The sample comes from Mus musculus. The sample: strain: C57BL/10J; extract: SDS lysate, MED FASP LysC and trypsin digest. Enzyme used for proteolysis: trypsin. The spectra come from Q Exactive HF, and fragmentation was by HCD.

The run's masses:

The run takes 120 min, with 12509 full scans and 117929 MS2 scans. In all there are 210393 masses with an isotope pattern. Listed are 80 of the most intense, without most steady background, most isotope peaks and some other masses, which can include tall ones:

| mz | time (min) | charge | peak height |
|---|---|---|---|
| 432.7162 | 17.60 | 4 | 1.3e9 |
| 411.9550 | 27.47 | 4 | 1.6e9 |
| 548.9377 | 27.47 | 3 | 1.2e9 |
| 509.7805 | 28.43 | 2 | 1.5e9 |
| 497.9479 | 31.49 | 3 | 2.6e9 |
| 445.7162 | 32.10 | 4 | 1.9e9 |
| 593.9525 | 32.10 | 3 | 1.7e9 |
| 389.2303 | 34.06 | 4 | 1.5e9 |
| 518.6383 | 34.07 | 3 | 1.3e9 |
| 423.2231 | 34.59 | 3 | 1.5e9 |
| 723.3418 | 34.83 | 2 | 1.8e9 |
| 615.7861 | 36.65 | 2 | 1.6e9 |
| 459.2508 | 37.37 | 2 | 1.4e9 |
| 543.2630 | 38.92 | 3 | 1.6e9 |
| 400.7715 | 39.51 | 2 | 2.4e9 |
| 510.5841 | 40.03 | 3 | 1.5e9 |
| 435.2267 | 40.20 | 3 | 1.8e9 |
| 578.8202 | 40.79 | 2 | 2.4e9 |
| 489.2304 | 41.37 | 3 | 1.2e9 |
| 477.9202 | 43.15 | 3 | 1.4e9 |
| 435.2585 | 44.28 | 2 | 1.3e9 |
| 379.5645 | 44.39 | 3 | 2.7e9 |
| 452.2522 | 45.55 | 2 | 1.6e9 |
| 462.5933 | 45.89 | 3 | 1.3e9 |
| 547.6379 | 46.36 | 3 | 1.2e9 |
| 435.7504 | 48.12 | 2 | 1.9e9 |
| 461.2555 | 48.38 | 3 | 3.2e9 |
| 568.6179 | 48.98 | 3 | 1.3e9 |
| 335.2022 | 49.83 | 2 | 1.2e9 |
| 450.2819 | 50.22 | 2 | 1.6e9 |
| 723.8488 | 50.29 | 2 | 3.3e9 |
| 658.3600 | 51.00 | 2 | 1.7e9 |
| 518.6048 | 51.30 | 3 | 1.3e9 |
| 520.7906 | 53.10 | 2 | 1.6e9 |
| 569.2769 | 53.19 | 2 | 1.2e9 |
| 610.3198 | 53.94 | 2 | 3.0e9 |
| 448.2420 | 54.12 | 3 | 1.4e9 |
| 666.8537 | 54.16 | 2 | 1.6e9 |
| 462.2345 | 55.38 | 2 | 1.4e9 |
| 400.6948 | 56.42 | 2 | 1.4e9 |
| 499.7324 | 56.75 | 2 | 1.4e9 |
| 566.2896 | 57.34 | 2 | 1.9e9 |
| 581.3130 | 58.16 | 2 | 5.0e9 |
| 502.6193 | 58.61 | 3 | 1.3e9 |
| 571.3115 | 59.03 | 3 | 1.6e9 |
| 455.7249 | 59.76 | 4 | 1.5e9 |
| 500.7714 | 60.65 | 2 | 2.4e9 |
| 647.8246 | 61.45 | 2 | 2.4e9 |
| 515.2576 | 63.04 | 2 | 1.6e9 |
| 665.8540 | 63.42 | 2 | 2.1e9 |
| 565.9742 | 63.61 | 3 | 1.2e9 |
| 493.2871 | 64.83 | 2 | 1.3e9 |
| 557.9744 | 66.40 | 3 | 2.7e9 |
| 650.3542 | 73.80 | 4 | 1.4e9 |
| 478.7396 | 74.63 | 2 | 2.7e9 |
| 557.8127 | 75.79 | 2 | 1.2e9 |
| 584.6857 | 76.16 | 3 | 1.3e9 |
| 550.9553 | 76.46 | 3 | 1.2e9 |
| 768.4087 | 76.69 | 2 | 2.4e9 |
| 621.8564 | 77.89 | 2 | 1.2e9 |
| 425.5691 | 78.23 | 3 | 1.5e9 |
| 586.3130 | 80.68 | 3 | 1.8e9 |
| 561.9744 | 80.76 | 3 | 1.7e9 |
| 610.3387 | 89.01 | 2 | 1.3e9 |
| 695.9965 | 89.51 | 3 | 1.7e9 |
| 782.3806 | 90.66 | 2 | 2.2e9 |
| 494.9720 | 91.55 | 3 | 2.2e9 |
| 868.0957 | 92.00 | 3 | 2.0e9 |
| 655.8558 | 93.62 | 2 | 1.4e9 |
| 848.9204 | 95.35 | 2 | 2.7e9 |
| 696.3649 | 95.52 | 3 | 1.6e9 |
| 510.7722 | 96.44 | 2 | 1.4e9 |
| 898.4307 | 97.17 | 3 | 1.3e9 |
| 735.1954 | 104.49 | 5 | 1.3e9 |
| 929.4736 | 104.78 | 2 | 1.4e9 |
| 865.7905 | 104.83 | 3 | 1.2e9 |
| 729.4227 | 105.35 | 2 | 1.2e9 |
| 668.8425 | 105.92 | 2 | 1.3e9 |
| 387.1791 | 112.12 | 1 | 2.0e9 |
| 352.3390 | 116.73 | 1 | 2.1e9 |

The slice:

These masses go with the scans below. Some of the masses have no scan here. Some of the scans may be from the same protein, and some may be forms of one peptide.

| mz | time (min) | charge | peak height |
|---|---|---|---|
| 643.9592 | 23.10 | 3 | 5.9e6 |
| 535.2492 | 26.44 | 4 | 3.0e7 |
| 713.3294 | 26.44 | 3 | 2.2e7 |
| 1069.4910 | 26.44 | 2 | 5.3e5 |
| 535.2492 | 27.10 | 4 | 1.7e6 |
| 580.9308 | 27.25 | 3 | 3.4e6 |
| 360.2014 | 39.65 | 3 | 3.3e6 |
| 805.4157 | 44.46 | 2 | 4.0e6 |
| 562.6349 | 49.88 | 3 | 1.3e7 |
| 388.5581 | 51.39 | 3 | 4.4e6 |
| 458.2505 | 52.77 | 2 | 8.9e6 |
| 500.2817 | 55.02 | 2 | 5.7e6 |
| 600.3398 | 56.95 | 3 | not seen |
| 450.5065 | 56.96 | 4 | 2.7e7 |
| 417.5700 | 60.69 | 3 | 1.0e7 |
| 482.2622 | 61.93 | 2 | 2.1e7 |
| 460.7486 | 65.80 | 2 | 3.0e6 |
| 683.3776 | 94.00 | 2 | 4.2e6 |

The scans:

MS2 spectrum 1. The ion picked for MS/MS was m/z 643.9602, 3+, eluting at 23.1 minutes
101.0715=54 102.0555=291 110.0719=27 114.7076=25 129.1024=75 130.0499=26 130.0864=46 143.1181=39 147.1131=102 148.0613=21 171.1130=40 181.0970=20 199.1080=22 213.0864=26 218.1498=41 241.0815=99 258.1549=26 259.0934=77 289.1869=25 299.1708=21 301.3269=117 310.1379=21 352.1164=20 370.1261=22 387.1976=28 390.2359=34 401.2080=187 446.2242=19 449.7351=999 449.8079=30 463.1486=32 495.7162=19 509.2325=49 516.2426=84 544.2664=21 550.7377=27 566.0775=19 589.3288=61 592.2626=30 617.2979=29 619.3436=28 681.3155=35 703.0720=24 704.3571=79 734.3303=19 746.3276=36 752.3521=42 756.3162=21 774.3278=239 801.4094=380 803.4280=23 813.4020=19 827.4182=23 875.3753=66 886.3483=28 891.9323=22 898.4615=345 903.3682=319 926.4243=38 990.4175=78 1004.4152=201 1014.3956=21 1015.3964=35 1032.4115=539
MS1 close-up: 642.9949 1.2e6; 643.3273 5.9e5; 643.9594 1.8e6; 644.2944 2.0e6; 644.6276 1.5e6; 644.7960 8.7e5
Likeliest peptide: RTEEEEEEPPDAQTAAK (confidence 99%)
Protein: Regulator of G-protein signaling 10 (Rgs10, Q9CQE5)
Assignments: Q immonium = 101.0715, E immonium = 102.0555, y1-18 = 129.1024, y1-17 = 130.0864, y1 = 147.1131, internal PD = 213.0864, y2 = 218.1498, internal EE-18 = 241.0815, b2 = 258.1549, internal EE = 259.0934, y3 = 289.1869, internal PPD = 310.1379, b3 = 387.1976, y4 = 390.2359, y8^2+ = 401.2080, y9^2+ = 449.7351, internal PPDAQ = 509.2325, b4 = 516.2426, y6 = 589.3288, y7 = 704.3571, a6 = 746.3276, b6-18 = 756.3162, b6 = 774.3278, y8 = 801.4094, a7 = 875.3753, b7-17 = 886.3483, y9 = 898.4615, b7 = 903.3682, a8 = 1004.4152, b8-18 = 1014.3956, b8 = 1032.4115

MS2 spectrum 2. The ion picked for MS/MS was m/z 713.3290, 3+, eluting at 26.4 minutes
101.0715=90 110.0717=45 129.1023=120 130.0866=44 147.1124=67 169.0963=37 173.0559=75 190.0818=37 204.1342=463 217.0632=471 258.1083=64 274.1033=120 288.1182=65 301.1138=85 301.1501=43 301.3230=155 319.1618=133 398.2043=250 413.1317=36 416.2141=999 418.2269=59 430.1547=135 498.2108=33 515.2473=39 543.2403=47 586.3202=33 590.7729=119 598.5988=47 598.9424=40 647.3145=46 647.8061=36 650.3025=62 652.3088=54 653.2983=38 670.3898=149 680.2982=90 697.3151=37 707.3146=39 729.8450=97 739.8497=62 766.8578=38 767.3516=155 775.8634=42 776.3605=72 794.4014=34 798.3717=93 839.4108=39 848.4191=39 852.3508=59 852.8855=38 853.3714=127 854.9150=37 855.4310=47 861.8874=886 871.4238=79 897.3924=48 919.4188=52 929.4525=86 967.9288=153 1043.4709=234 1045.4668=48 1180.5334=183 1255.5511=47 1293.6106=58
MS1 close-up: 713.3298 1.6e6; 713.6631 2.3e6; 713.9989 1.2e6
Likeliest peptide: GDQELHGDQTRIQEDPN(+0.98)GK (confidence 99%)
Protein: Cell adhesion molecule 3 (Cadm3, Q99N28)
Assignments: Q immonium = 101.0715, H immonium = 110.0717, y1-18 = 129.1023, y1-17 = 130.0866, y1 = 147.1124, b2 = 173.0559, y2 = 204.1342, internal QE = 258.1083, b3 = 301.1138, y3-18 = 301.1501, y3 = 319.1618, y4-18 = 398.2043, b4-17 = 413.1317, y4 = 416.2141, b4 = 430.1547, a5 = 515.2473, b5 = 543.2403, a6 = 652.3088, b6 = 680.2982, y13^2+ = 729.8450, b13^2+ = 739.8497, y14^2+ = 798.3717, b8 = 852.3508, b15-18^2+ = 852.8855, b15-17^2+ = 853.3714, y15^2+ = 854.9150, b15^2+ = 861.8874, b17^2+ = 967.9288

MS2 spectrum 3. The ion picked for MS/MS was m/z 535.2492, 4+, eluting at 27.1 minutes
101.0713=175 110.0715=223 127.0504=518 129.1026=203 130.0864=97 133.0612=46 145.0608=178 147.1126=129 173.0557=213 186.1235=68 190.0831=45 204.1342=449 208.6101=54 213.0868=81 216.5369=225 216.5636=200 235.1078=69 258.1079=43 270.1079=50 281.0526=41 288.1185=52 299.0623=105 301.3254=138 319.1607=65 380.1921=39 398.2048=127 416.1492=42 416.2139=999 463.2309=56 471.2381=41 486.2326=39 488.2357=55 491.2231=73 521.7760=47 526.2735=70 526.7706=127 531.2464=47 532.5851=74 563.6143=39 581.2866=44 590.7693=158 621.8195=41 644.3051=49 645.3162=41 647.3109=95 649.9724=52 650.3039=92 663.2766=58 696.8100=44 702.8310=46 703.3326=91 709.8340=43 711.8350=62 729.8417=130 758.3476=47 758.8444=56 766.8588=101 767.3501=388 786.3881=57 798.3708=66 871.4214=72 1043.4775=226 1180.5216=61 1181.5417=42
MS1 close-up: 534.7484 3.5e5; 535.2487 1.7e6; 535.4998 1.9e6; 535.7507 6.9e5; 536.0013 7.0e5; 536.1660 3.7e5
Same neutral mass as scan 2, at another charge. Shared peaks include that scan's b2, y1, y2, y3, y4, y13^2+ and y14^2+.
Likeliest peptide: GDQELHGDQTRIQEDPN(+0.98)GK (confidence 90%)
Protein: Cell adhesion molecule 3 (Cadm3, Q99N28)
Assignments: Q immonium = 101.0713, H immonium = 110.0715, y1-18 = 129.1026, y1-17 = 130.0864, a2 = 145.0608, y1 = 147.1126, b2 = 173.0557, y2-18 = 186.1235, y2 = 204.1342, y4^2+ = 208.6101, internal PN(+0.98)G = 270.1079, y3 = 319.1607, internal ELH = 380.1921, y4-18 = 398.2048, y4 = 416.2139, y14^3+ = 532.5851, b6-17 = 663.2766, y13^2+ = 729.8417, y14^2+ = 798.3708

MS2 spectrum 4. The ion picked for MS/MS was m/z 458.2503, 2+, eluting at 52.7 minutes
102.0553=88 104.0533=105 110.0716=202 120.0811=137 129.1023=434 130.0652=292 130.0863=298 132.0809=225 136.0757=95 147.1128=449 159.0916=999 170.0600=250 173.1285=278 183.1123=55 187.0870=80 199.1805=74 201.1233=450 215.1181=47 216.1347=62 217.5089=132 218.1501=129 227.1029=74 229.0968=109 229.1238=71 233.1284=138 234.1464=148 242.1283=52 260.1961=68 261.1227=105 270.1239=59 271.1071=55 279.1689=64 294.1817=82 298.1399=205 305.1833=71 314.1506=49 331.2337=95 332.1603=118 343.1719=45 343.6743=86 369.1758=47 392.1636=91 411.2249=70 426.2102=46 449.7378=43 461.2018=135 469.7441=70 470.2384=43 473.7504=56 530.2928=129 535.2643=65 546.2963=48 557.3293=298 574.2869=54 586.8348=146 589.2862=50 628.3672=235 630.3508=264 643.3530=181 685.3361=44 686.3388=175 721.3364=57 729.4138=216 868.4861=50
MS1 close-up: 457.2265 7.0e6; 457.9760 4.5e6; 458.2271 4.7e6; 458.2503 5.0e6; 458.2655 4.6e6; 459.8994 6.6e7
Likeliest peptide: WTAPEALK (confidence 99%)
Protein: Megakaryocyte-associated tyrosine-protein kinase (Matk, P41242)
Assignments: E immonium = 102.0553, y1-18 = 129.1023, y1-17 = 130.0863, y1 = 147.1128, W immonium = 159.0916, y2 = 260.1961, b2-18 = 270.1239, y5^2+ = 279.1689, internal APE = 298.1399, y3 = 331.2337, internal APEA = 369.1758, internal PEAL = 411.2249, parent-17^2+ = 449.7378, y5 = 557.3293, y6 = 628.3672, y7 = 729.4138

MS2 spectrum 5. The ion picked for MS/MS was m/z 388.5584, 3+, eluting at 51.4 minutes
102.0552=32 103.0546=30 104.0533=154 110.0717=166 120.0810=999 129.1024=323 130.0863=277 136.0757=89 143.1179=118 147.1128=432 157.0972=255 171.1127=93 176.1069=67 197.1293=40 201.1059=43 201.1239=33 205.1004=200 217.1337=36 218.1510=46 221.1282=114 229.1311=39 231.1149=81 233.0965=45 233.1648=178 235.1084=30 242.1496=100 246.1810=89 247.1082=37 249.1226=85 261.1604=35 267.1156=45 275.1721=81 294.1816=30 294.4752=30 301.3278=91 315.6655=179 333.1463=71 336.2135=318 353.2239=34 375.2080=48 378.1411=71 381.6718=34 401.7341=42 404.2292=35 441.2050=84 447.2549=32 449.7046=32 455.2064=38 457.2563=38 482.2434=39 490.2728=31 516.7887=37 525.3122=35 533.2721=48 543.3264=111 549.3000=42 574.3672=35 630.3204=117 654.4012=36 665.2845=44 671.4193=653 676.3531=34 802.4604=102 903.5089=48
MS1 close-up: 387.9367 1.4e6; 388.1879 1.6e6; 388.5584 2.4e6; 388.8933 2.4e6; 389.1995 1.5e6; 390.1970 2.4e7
Likeliest peptide: IFTMPVRTAK (confidence 99%)
Protein: Cell adhesion molecule 3 (Cadm3, Q99N28)
Assignments: M immonium = 104.0533, F immonium = 120.0810, y1-18 = 129.1024, y1-17 = 130.0863, y1 = 147.1128, internal PV = 197.1293, y2-17 = 201.1239, internal TM-28 = 205.1004, y2 = 218.1510, internal FT-28 = 221.1282, internal FT-18 = 231.1149, internal TM = 233.0965, a2 = 233.1648, internal FT = 249.1226, b2 = 261.1604, y6^2+ = 336.2135, y7^2+ = 401.7341, y9-18^2+ = 516.7887, internal PVRTA = 525.3122, y5 = 574.3672, y6 = 671.4193, y7 = 802.4604, y8 = 903.5089

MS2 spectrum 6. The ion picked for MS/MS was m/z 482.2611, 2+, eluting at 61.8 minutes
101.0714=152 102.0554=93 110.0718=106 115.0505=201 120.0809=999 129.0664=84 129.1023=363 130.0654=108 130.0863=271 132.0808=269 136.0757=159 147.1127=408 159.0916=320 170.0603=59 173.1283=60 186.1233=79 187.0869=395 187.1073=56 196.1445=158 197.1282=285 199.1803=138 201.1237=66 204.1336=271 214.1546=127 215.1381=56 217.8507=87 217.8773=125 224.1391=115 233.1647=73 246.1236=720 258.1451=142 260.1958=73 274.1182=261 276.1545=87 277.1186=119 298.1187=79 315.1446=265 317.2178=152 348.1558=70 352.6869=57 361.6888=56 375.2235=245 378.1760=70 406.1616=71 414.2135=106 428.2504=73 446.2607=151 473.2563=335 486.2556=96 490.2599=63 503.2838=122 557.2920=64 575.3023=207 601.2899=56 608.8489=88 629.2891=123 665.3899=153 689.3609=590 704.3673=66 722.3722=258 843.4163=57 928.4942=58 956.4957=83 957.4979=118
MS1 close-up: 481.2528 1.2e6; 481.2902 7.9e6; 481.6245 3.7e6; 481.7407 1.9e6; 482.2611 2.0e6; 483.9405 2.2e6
Likeliest peptide: none found

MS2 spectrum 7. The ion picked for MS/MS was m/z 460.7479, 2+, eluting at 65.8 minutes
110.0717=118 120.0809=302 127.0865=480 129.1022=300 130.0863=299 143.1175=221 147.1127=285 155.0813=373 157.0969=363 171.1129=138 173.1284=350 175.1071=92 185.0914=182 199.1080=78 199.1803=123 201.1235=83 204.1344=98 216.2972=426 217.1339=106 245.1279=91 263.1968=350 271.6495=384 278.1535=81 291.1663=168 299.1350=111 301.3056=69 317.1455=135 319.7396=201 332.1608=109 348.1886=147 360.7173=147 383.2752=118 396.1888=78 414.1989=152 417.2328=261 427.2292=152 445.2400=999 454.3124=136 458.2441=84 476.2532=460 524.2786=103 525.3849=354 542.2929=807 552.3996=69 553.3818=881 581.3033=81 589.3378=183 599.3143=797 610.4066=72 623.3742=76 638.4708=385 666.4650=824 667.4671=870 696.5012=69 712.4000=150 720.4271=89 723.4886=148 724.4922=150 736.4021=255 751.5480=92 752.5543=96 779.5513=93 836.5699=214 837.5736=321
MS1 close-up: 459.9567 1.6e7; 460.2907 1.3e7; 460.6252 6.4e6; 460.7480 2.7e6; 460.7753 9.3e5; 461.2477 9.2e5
Likeliest peptide: SPFLPTMK (confidence 99%)
Protein: AT-rich interactive domain-containing protein 1B (Arid1b, E9Q4N7)
Assignments: F immonium = 120.0809, y1-18 = 129.1022, y1-17 = 130.0863, y1 = 147.1127, a2 = 157.0969, b2 = 185.0914, y2 = 278.1535, b3 = 332.1608, y7^2+ = 417.2328, b4-18 = 427.2292, b4 = 445.2400, y4-18 = 458.2441, y4 = 476.2532, b5 = 542.2929, y5 = 589.3378, y6 = 736.4021
Likely also present: LLRAVILGPPGSGK (3+, m/z 459.96): y2 = 204.1344, y3 = 291.1663, y4 = 348.1886, b3 = 383.2752, b4 = 454.3124, b5 = 553.3818, y7 = 599.3143, b6 = 666.4650, y8 = 712.4000, b7 = 779.5513, b8 = 836.5699

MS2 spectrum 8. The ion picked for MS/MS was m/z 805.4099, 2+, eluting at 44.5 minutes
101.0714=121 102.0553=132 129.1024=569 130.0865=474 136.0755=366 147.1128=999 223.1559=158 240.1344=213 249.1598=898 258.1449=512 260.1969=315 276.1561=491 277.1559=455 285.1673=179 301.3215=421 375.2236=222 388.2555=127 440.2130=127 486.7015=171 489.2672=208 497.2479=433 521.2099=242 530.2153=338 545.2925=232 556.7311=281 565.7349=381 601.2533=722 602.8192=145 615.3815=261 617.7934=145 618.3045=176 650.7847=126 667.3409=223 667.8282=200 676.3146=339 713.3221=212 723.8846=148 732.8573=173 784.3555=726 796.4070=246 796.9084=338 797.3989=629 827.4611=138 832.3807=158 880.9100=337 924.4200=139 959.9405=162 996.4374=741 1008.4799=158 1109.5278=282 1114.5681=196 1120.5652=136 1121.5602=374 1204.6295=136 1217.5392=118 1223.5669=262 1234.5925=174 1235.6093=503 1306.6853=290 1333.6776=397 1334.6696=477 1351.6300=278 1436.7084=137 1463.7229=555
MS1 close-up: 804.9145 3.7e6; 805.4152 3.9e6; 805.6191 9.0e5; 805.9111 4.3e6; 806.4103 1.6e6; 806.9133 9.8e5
Likeliest peptide: no peptide assigned

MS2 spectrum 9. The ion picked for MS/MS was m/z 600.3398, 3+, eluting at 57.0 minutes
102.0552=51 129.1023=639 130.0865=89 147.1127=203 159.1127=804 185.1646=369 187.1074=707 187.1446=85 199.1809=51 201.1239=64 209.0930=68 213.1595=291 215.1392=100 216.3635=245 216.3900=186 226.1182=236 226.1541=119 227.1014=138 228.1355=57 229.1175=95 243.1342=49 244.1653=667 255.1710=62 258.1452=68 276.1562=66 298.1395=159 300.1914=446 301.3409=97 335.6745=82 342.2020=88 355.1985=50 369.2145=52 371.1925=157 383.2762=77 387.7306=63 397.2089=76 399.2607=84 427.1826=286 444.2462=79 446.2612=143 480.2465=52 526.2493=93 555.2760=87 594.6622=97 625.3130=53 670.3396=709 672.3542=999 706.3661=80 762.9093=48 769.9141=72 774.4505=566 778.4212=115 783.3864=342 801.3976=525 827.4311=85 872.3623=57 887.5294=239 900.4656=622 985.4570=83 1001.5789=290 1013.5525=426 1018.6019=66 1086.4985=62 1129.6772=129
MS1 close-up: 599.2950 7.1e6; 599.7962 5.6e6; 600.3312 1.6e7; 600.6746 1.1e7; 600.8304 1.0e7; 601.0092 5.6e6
Likeliest peptide: LLRIYDLNKPEAEPK (confidence 99%)
Protein: Serine-threonine kinase receptor-associated protein (Strap, Q9Z1Z2)
Assignments: E immonium = 102.0552, y1-18 = 129.1023, y1-17 = 130.0865, y1 = 147.1127, y3^2+ = 187.1074, a2 = 199.1809, y2-18 = 226.1541, y2 = 244.1653, internal PEA = 298.1395, y6^2+ = 335.6745, y3-18 = 355.1985, b3 = 383.2762, b6^2+ = 387.7306, internal PEAE = 427.1826, y4 = 444.2462, y5-18 = 555.2760, parent-17^3+ = 594.6622, y6 = 670.3396, b13-17^2+ = 769.9141, b6 = 774.4505, b13^2+ = 778.4212, b7 = 887.5294, b8 = 1001.5789, b9 = 1129.6772

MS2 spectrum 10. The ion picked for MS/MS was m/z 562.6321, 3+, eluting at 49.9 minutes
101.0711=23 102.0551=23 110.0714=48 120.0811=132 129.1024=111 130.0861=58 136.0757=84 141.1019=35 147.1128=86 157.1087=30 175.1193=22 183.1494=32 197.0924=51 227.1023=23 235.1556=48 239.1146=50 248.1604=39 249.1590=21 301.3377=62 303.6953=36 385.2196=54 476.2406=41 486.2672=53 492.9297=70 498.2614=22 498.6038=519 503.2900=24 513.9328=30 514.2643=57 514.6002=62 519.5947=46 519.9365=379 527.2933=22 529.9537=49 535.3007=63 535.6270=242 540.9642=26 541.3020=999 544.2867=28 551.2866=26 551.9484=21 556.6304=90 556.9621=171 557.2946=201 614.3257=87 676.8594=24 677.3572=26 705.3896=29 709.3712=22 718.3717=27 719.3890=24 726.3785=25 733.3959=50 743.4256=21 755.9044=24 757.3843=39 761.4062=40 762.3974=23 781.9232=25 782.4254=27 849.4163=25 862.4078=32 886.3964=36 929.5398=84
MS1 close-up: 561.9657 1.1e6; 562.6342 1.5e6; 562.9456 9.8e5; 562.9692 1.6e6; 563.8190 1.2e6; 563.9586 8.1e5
Likeliest peptide: no peptide assigned

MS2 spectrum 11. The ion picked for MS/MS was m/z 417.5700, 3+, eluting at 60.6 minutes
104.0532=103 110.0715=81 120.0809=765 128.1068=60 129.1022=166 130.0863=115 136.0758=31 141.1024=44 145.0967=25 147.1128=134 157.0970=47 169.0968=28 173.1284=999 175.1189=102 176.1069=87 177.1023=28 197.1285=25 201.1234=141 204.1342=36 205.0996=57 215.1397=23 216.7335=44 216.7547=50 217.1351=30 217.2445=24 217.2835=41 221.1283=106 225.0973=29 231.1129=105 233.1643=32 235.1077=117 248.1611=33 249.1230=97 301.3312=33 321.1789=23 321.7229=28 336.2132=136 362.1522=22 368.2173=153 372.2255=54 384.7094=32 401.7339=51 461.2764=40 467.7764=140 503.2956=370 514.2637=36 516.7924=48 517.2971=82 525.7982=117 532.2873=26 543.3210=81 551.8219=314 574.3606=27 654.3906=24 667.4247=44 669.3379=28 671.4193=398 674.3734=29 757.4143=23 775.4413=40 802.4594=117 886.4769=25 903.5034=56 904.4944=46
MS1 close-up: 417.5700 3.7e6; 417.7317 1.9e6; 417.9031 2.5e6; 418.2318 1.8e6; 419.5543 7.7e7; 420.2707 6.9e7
Against scan 5, this peptide measures about 87.03 Da heavier. Recurring here: that scan's y1, y5, y6, y6^2+, y7, y7^2+ and y8.
Likeliest peptide: SIFTMPVRTAK (confidence 99%)
Protein: Cell adhesion molecule 3 (Cadm3, Q99N28)
Assignments: M immonium = 104.0532, F immonium = 120.0809, y1-18 = 129.1022, y1-17 = 130.0863, y1 = 147.1128, a2 = 173.1284, internal PV = 197.1285, b2 = 201.1234, internal FT-28 = 221.1283, internal FT-18 = 231.1129, internal FT = 249.1230, y6^2+ = 336.2132, y7^2+ = 401.7339, y5 = 574.3606, y6-17 = 654.3906, y6 = 671.4193, y7 = 802.4594, y8-17 = 886.4769, y8 = 903.5034

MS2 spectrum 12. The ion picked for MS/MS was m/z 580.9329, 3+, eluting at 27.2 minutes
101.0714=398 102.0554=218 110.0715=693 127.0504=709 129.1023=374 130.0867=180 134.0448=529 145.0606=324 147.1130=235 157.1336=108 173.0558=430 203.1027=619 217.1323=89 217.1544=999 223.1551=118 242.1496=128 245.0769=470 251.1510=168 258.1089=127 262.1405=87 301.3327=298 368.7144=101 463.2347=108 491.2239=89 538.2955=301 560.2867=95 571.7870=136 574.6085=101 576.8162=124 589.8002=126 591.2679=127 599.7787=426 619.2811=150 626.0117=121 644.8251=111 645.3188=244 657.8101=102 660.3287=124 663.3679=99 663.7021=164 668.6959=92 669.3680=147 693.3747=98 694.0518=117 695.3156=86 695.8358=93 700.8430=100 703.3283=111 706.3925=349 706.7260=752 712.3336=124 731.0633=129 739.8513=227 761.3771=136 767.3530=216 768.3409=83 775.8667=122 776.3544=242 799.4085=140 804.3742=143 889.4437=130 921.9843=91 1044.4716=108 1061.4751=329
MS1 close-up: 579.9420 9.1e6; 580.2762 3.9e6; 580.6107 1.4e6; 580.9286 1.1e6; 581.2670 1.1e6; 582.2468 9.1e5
Relative to scan 2, this peptide measures about 397.19 Da lighter. Shared peaks include scan 2's b2 and b13^2+. Moved by the same mass, divided by the ion's charge: scan 2's y14^2+ to 599.7787 (y10^2+ here).
Likeliest peptide: GDQELHGDQTRIQED (confidence 99%)
Protein: Cell adhesion molecule 3 (Cadm3, Q99N28)
Assignments: Q immonium = 101.0714, E immonium = 102.0554, H immonium = 110.0715, y1 = 134.0448, a2 = 145.0606, b2 = 173.0558, y2-18 = 245.0769, y10-17^2+ = 591.2679, y10^2+ = 599.7787, b11^2+ = 619.2811, y5 = 660.3287, y12-17^2+ = 712.3336, b13^2+ = 739.8513, y6 = 761.3771, y13-18^2+ = 775.8667, y13-17^2+ = 776.3544, b14^2+ = 804.3742, y7 = 889.4437, y9-17 = 1044.4716, y9 = 1061.4751

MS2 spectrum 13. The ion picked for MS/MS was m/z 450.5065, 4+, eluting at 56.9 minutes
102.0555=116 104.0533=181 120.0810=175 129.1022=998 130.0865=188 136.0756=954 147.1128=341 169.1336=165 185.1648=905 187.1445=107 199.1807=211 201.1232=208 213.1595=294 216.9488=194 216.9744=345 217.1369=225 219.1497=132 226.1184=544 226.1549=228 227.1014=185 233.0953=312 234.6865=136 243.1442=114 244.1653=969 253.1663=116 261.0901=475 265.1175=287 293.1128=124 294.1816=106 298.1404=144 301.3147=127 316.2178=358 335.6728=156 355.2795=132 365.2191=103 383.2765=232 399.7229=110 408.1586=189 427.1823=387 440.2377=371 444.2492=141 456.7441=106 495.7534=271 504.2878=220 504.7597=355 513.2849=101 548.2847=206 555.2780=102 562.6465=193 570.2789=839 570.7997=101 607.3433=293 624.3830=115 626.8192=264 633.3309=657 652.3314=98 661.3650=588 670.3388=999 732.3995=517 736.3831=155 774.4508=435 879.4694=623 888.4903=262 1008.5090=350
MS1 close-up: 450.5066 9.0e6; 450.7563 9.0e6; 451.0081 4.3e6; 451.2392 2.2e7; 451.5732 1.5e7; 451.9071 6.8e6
The same neutral mass as scan 9, in a different charge state and at about the same time. The peaks in common include scan 9's b3, b6, y1, y2, y4, y6 and y6^2+.
Likeliest peptide: LLRIYDLNKPEAEPK (confidence 99%)
Protein: Serine-threonine kinase receptor-associated protein (Strap, Q9Z1Z2)
Assignments: E immonium = 102.0555, y1-18 = 129.1022, y1-17 = 130.0865, Y immonium = 136.0756, y1 = 147.1128, a2 = 199.1807, y2-18 = 226.1549, y2 = 244.1653, internal PEA = 298.1404, y6^2+ = 335.6728, a3 = 355.2795, b3 = 383.2765, y7^2+ = 399.7229, internal PEAE = 427.1823, y4 = 444.2492, y8^2+ = 456.7441, y9^2+ = 513.2849, internal RIYD = 548.2847, y5-18 = 555.2780, y14^3+ = 562.6465, y10^2+ = 570.7997, y11^2+ = 652.3314, y6 = 670.3388, b6 = 774.4508
Likely also present: VLMEFVENSRK (3+, m/z 451.24): b2 = 213.1595, y4 = 504.2878, y5 = 633.3309, y6 = 732.3995, y7 = 879.4694, y8 = 1008.5090

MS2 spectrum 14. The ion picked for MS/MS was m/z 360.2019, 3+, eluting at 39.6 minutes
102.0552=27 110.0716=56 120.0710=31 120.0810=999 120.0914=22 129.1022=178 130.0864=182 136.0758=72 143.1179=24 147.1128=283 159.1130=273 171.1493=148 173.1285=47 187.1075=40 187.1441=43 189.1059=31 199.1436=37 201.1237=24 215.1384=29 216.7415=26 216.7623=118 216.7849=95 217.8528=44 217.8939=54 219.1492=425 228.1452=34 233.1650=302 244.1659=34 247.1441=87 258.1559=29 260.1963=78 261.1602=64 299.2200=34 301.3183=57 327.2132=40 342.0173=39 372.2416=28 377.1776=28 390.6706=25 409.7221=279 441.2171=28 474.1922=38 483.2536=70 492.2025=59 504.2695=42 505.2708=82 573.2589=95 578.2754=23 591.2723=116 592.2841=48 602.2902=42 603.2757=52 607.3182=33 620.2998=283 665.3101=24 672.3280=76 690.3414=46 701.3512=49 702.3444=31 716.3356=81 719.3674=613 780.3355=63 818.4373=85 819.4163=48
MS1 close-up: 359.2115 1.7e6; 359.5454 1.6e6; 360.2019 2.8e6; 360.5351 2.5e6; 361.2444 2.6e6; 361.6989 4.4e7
Likeliest peptide: LFVVDRSDK (confidence 99%)
Protein: AT-rich interactive domain-containing protein 1B (Arid1b, E9Q4N7)
Assignments: F immonium = 120.0810, y1-18 = 129.1022, y1-17 = 130.0864, y1 = 147.1128, internal VV-28 = 171.1493, internal VV = 199.1436, internal FV-28 = 219.1492, a2 = 233.1650, internal FV = 247.1441, b2 = 261.1602, y7^2+ = 409.7221, internal DRSD = 474.1922, y8^2+ = 483.2536, y4 = 505.2708, y5-18 = 602.2902, y5-17 = 603.2757, y5 = 620.2998, y6-18 = 701.3512, y6-17 = 702.3444, y6 = 719.3674, y7 = 818.4373

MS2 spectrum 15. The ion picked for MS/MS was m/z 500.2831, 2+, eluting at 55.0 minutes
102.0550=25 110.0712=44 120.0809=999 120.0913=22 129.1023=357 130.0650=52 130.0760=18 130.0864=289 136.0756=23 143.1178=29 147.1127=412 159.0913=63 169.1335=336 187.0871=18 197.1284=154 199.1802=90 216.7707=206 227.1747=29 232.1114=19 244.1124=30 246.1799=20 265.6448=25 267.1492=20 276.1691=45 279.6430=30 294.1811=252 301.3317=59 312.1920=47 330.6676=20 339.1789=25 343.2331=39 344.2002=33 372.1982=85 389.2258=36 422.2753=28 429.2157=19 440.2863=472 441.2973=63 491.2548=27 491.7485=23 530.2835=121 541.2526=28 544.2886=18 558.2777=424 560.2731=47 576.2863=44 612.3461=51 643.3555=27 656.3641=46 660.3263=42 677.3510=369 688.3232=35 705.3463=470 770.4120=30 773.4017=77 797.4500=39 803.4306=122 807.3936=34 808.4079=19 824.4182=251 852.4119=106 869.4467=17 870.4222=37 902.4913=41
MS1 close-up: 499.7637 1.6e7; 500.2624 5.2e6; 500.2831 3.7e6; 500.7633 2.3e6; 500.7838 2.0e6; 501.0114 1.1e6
Likeliest peptide: PVFTDPPVK (confidence 80%)
Assignments: F immonium = 120.0809, y1-18 = 129.1023, y1-17 = 130.0864, y1 = 147.1127, a2 = 169.1335, b2 = 197.1284, y2 = 246.1799, internal PPV = 294.1811, y3 = 343.2331, b3 = 344.2002, y4-18 = 422.2753, y4 = 440.2863, b5 = 560.2731, y6 = 656.3641, y7 = 803.4306, y8 = 902.4913

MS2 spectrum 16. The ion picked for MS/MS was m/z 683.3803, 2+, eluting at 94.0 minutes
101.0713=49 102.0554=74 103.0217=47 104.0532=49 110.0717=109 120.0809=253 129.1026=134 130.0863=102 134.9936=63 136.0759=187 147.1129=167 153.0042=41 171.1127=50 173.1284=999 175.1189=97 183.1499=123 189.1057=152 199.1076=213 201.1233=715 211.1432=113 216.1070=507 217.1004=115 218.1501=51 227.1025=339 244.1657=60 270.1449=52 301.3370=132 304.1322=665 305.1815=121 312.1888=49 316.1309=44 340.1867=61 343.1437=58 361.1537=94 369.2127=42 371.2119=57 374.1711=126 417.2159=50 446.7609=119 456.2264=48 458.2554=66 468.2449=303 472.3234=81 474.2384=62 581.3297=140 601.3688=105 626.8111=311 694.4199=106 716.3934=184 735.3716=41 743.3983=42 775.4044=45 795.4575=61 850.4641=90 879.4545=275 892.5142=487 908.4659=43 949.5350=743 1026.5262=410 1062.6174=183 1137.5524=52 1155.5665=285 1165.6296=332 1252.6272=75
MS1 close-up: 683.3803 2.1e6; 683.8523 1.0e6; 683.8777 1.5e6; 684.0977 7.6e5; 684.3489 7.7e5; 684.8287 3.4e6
Likeliest peptide: SLCLGPTLIYSAK (confidence 90%)
Protein: Succinate dehydrogenase cytochrome b560 subunit, mitochondrial (Sdhc, Q9CZB0)
Assignments: y1-18 = 129.1026, y1-17 = 130.0863, Y immonium = 136.0759, y1 = 147.1129, internal LG = 171.1127, a2 = 173.1284, internal LC-28 = 189.1057, internal PT = 199.1076, b2 = 201.1233, internal LC = 217.1004, y2 = 218.1501, b3 = 304.1322, y3 = 305.1815, internal LGPT = 369.2127, b4 = 417.2159, y8^2+ = 446.7609, b5-18 = 456.2264, y4 = 468.2449, b5 = 474.2384, y5 = 581.3297, y6 = 694.4199, y7 = 795.4575, y8 = 892.5142, y9 = 949.5350, y10 = 1062.6174, y11 = 1165.6296

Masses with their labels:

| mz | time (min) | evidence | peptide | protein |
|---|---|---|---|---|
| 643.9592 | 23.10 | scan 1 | RTEEEEEEPPDAQTAAK | Rgs10 |
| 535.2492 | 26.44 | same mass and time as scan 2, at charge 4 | GDQELHGDQTRIQEDPN(+0.98)GK | Cadm3 |
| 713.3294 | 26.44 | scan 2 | GDQELHGDQTRIQEDPN(+0.98)GK | Cadm3 |
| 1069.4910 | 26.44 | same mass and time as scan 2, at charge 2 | GDQELHGDQTRIQEDPN(+0.98)GK | Cadm3 |
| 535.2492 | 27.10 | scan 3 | GDQELHGDQTRIQEDPN(+0.98)GK | Cadm3 |
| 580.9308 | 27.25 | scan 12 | GDQELHGDQTRIQED | Cadm3 |
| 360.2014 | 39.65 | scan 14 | LFVVDRSDK | Arid1b |
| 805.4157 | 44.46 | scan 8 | unassigned | - |
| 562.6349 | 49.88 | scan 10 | unassigned | - |
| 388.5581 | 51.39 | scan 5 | IFTMPVRTAK | Cadm3 |
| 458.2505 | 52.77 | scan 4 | WTAPEALK | Matk |
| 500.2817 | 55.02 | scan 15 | PVFTDPPVK (uncertain) | - |
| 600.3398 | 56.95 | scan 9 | LLRIYDLNKPEAEPK | Strap |
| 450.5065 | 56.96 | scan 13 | LLRIYDLNKPEAEPK | Strap |
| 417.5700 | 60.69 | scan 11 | SIFTMPVRTAK | Cadm3 |
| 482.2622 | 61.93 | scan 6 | unassigned | - |
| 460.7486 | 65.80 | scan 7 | SPFLPTMK | Arid1b |
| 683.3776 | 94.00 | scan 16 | SLCLGPTLIYSAK | Sdhc |

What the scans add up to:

- Scans 2, 3, 5, 11 and 12: 4 peptides of Cell adhesion molecule 3 (Cadm3, Q99N28). These scans cover residues 109-119 and 166-184 of its 396 residues.
- Scans 7 and 14: 2 peptides of AT-rich interactive domain-containing protein 1B (Arid1b, E9Q4N7). These scans cover residues 1629-1636 and 1854-1862 of its 2306 residues.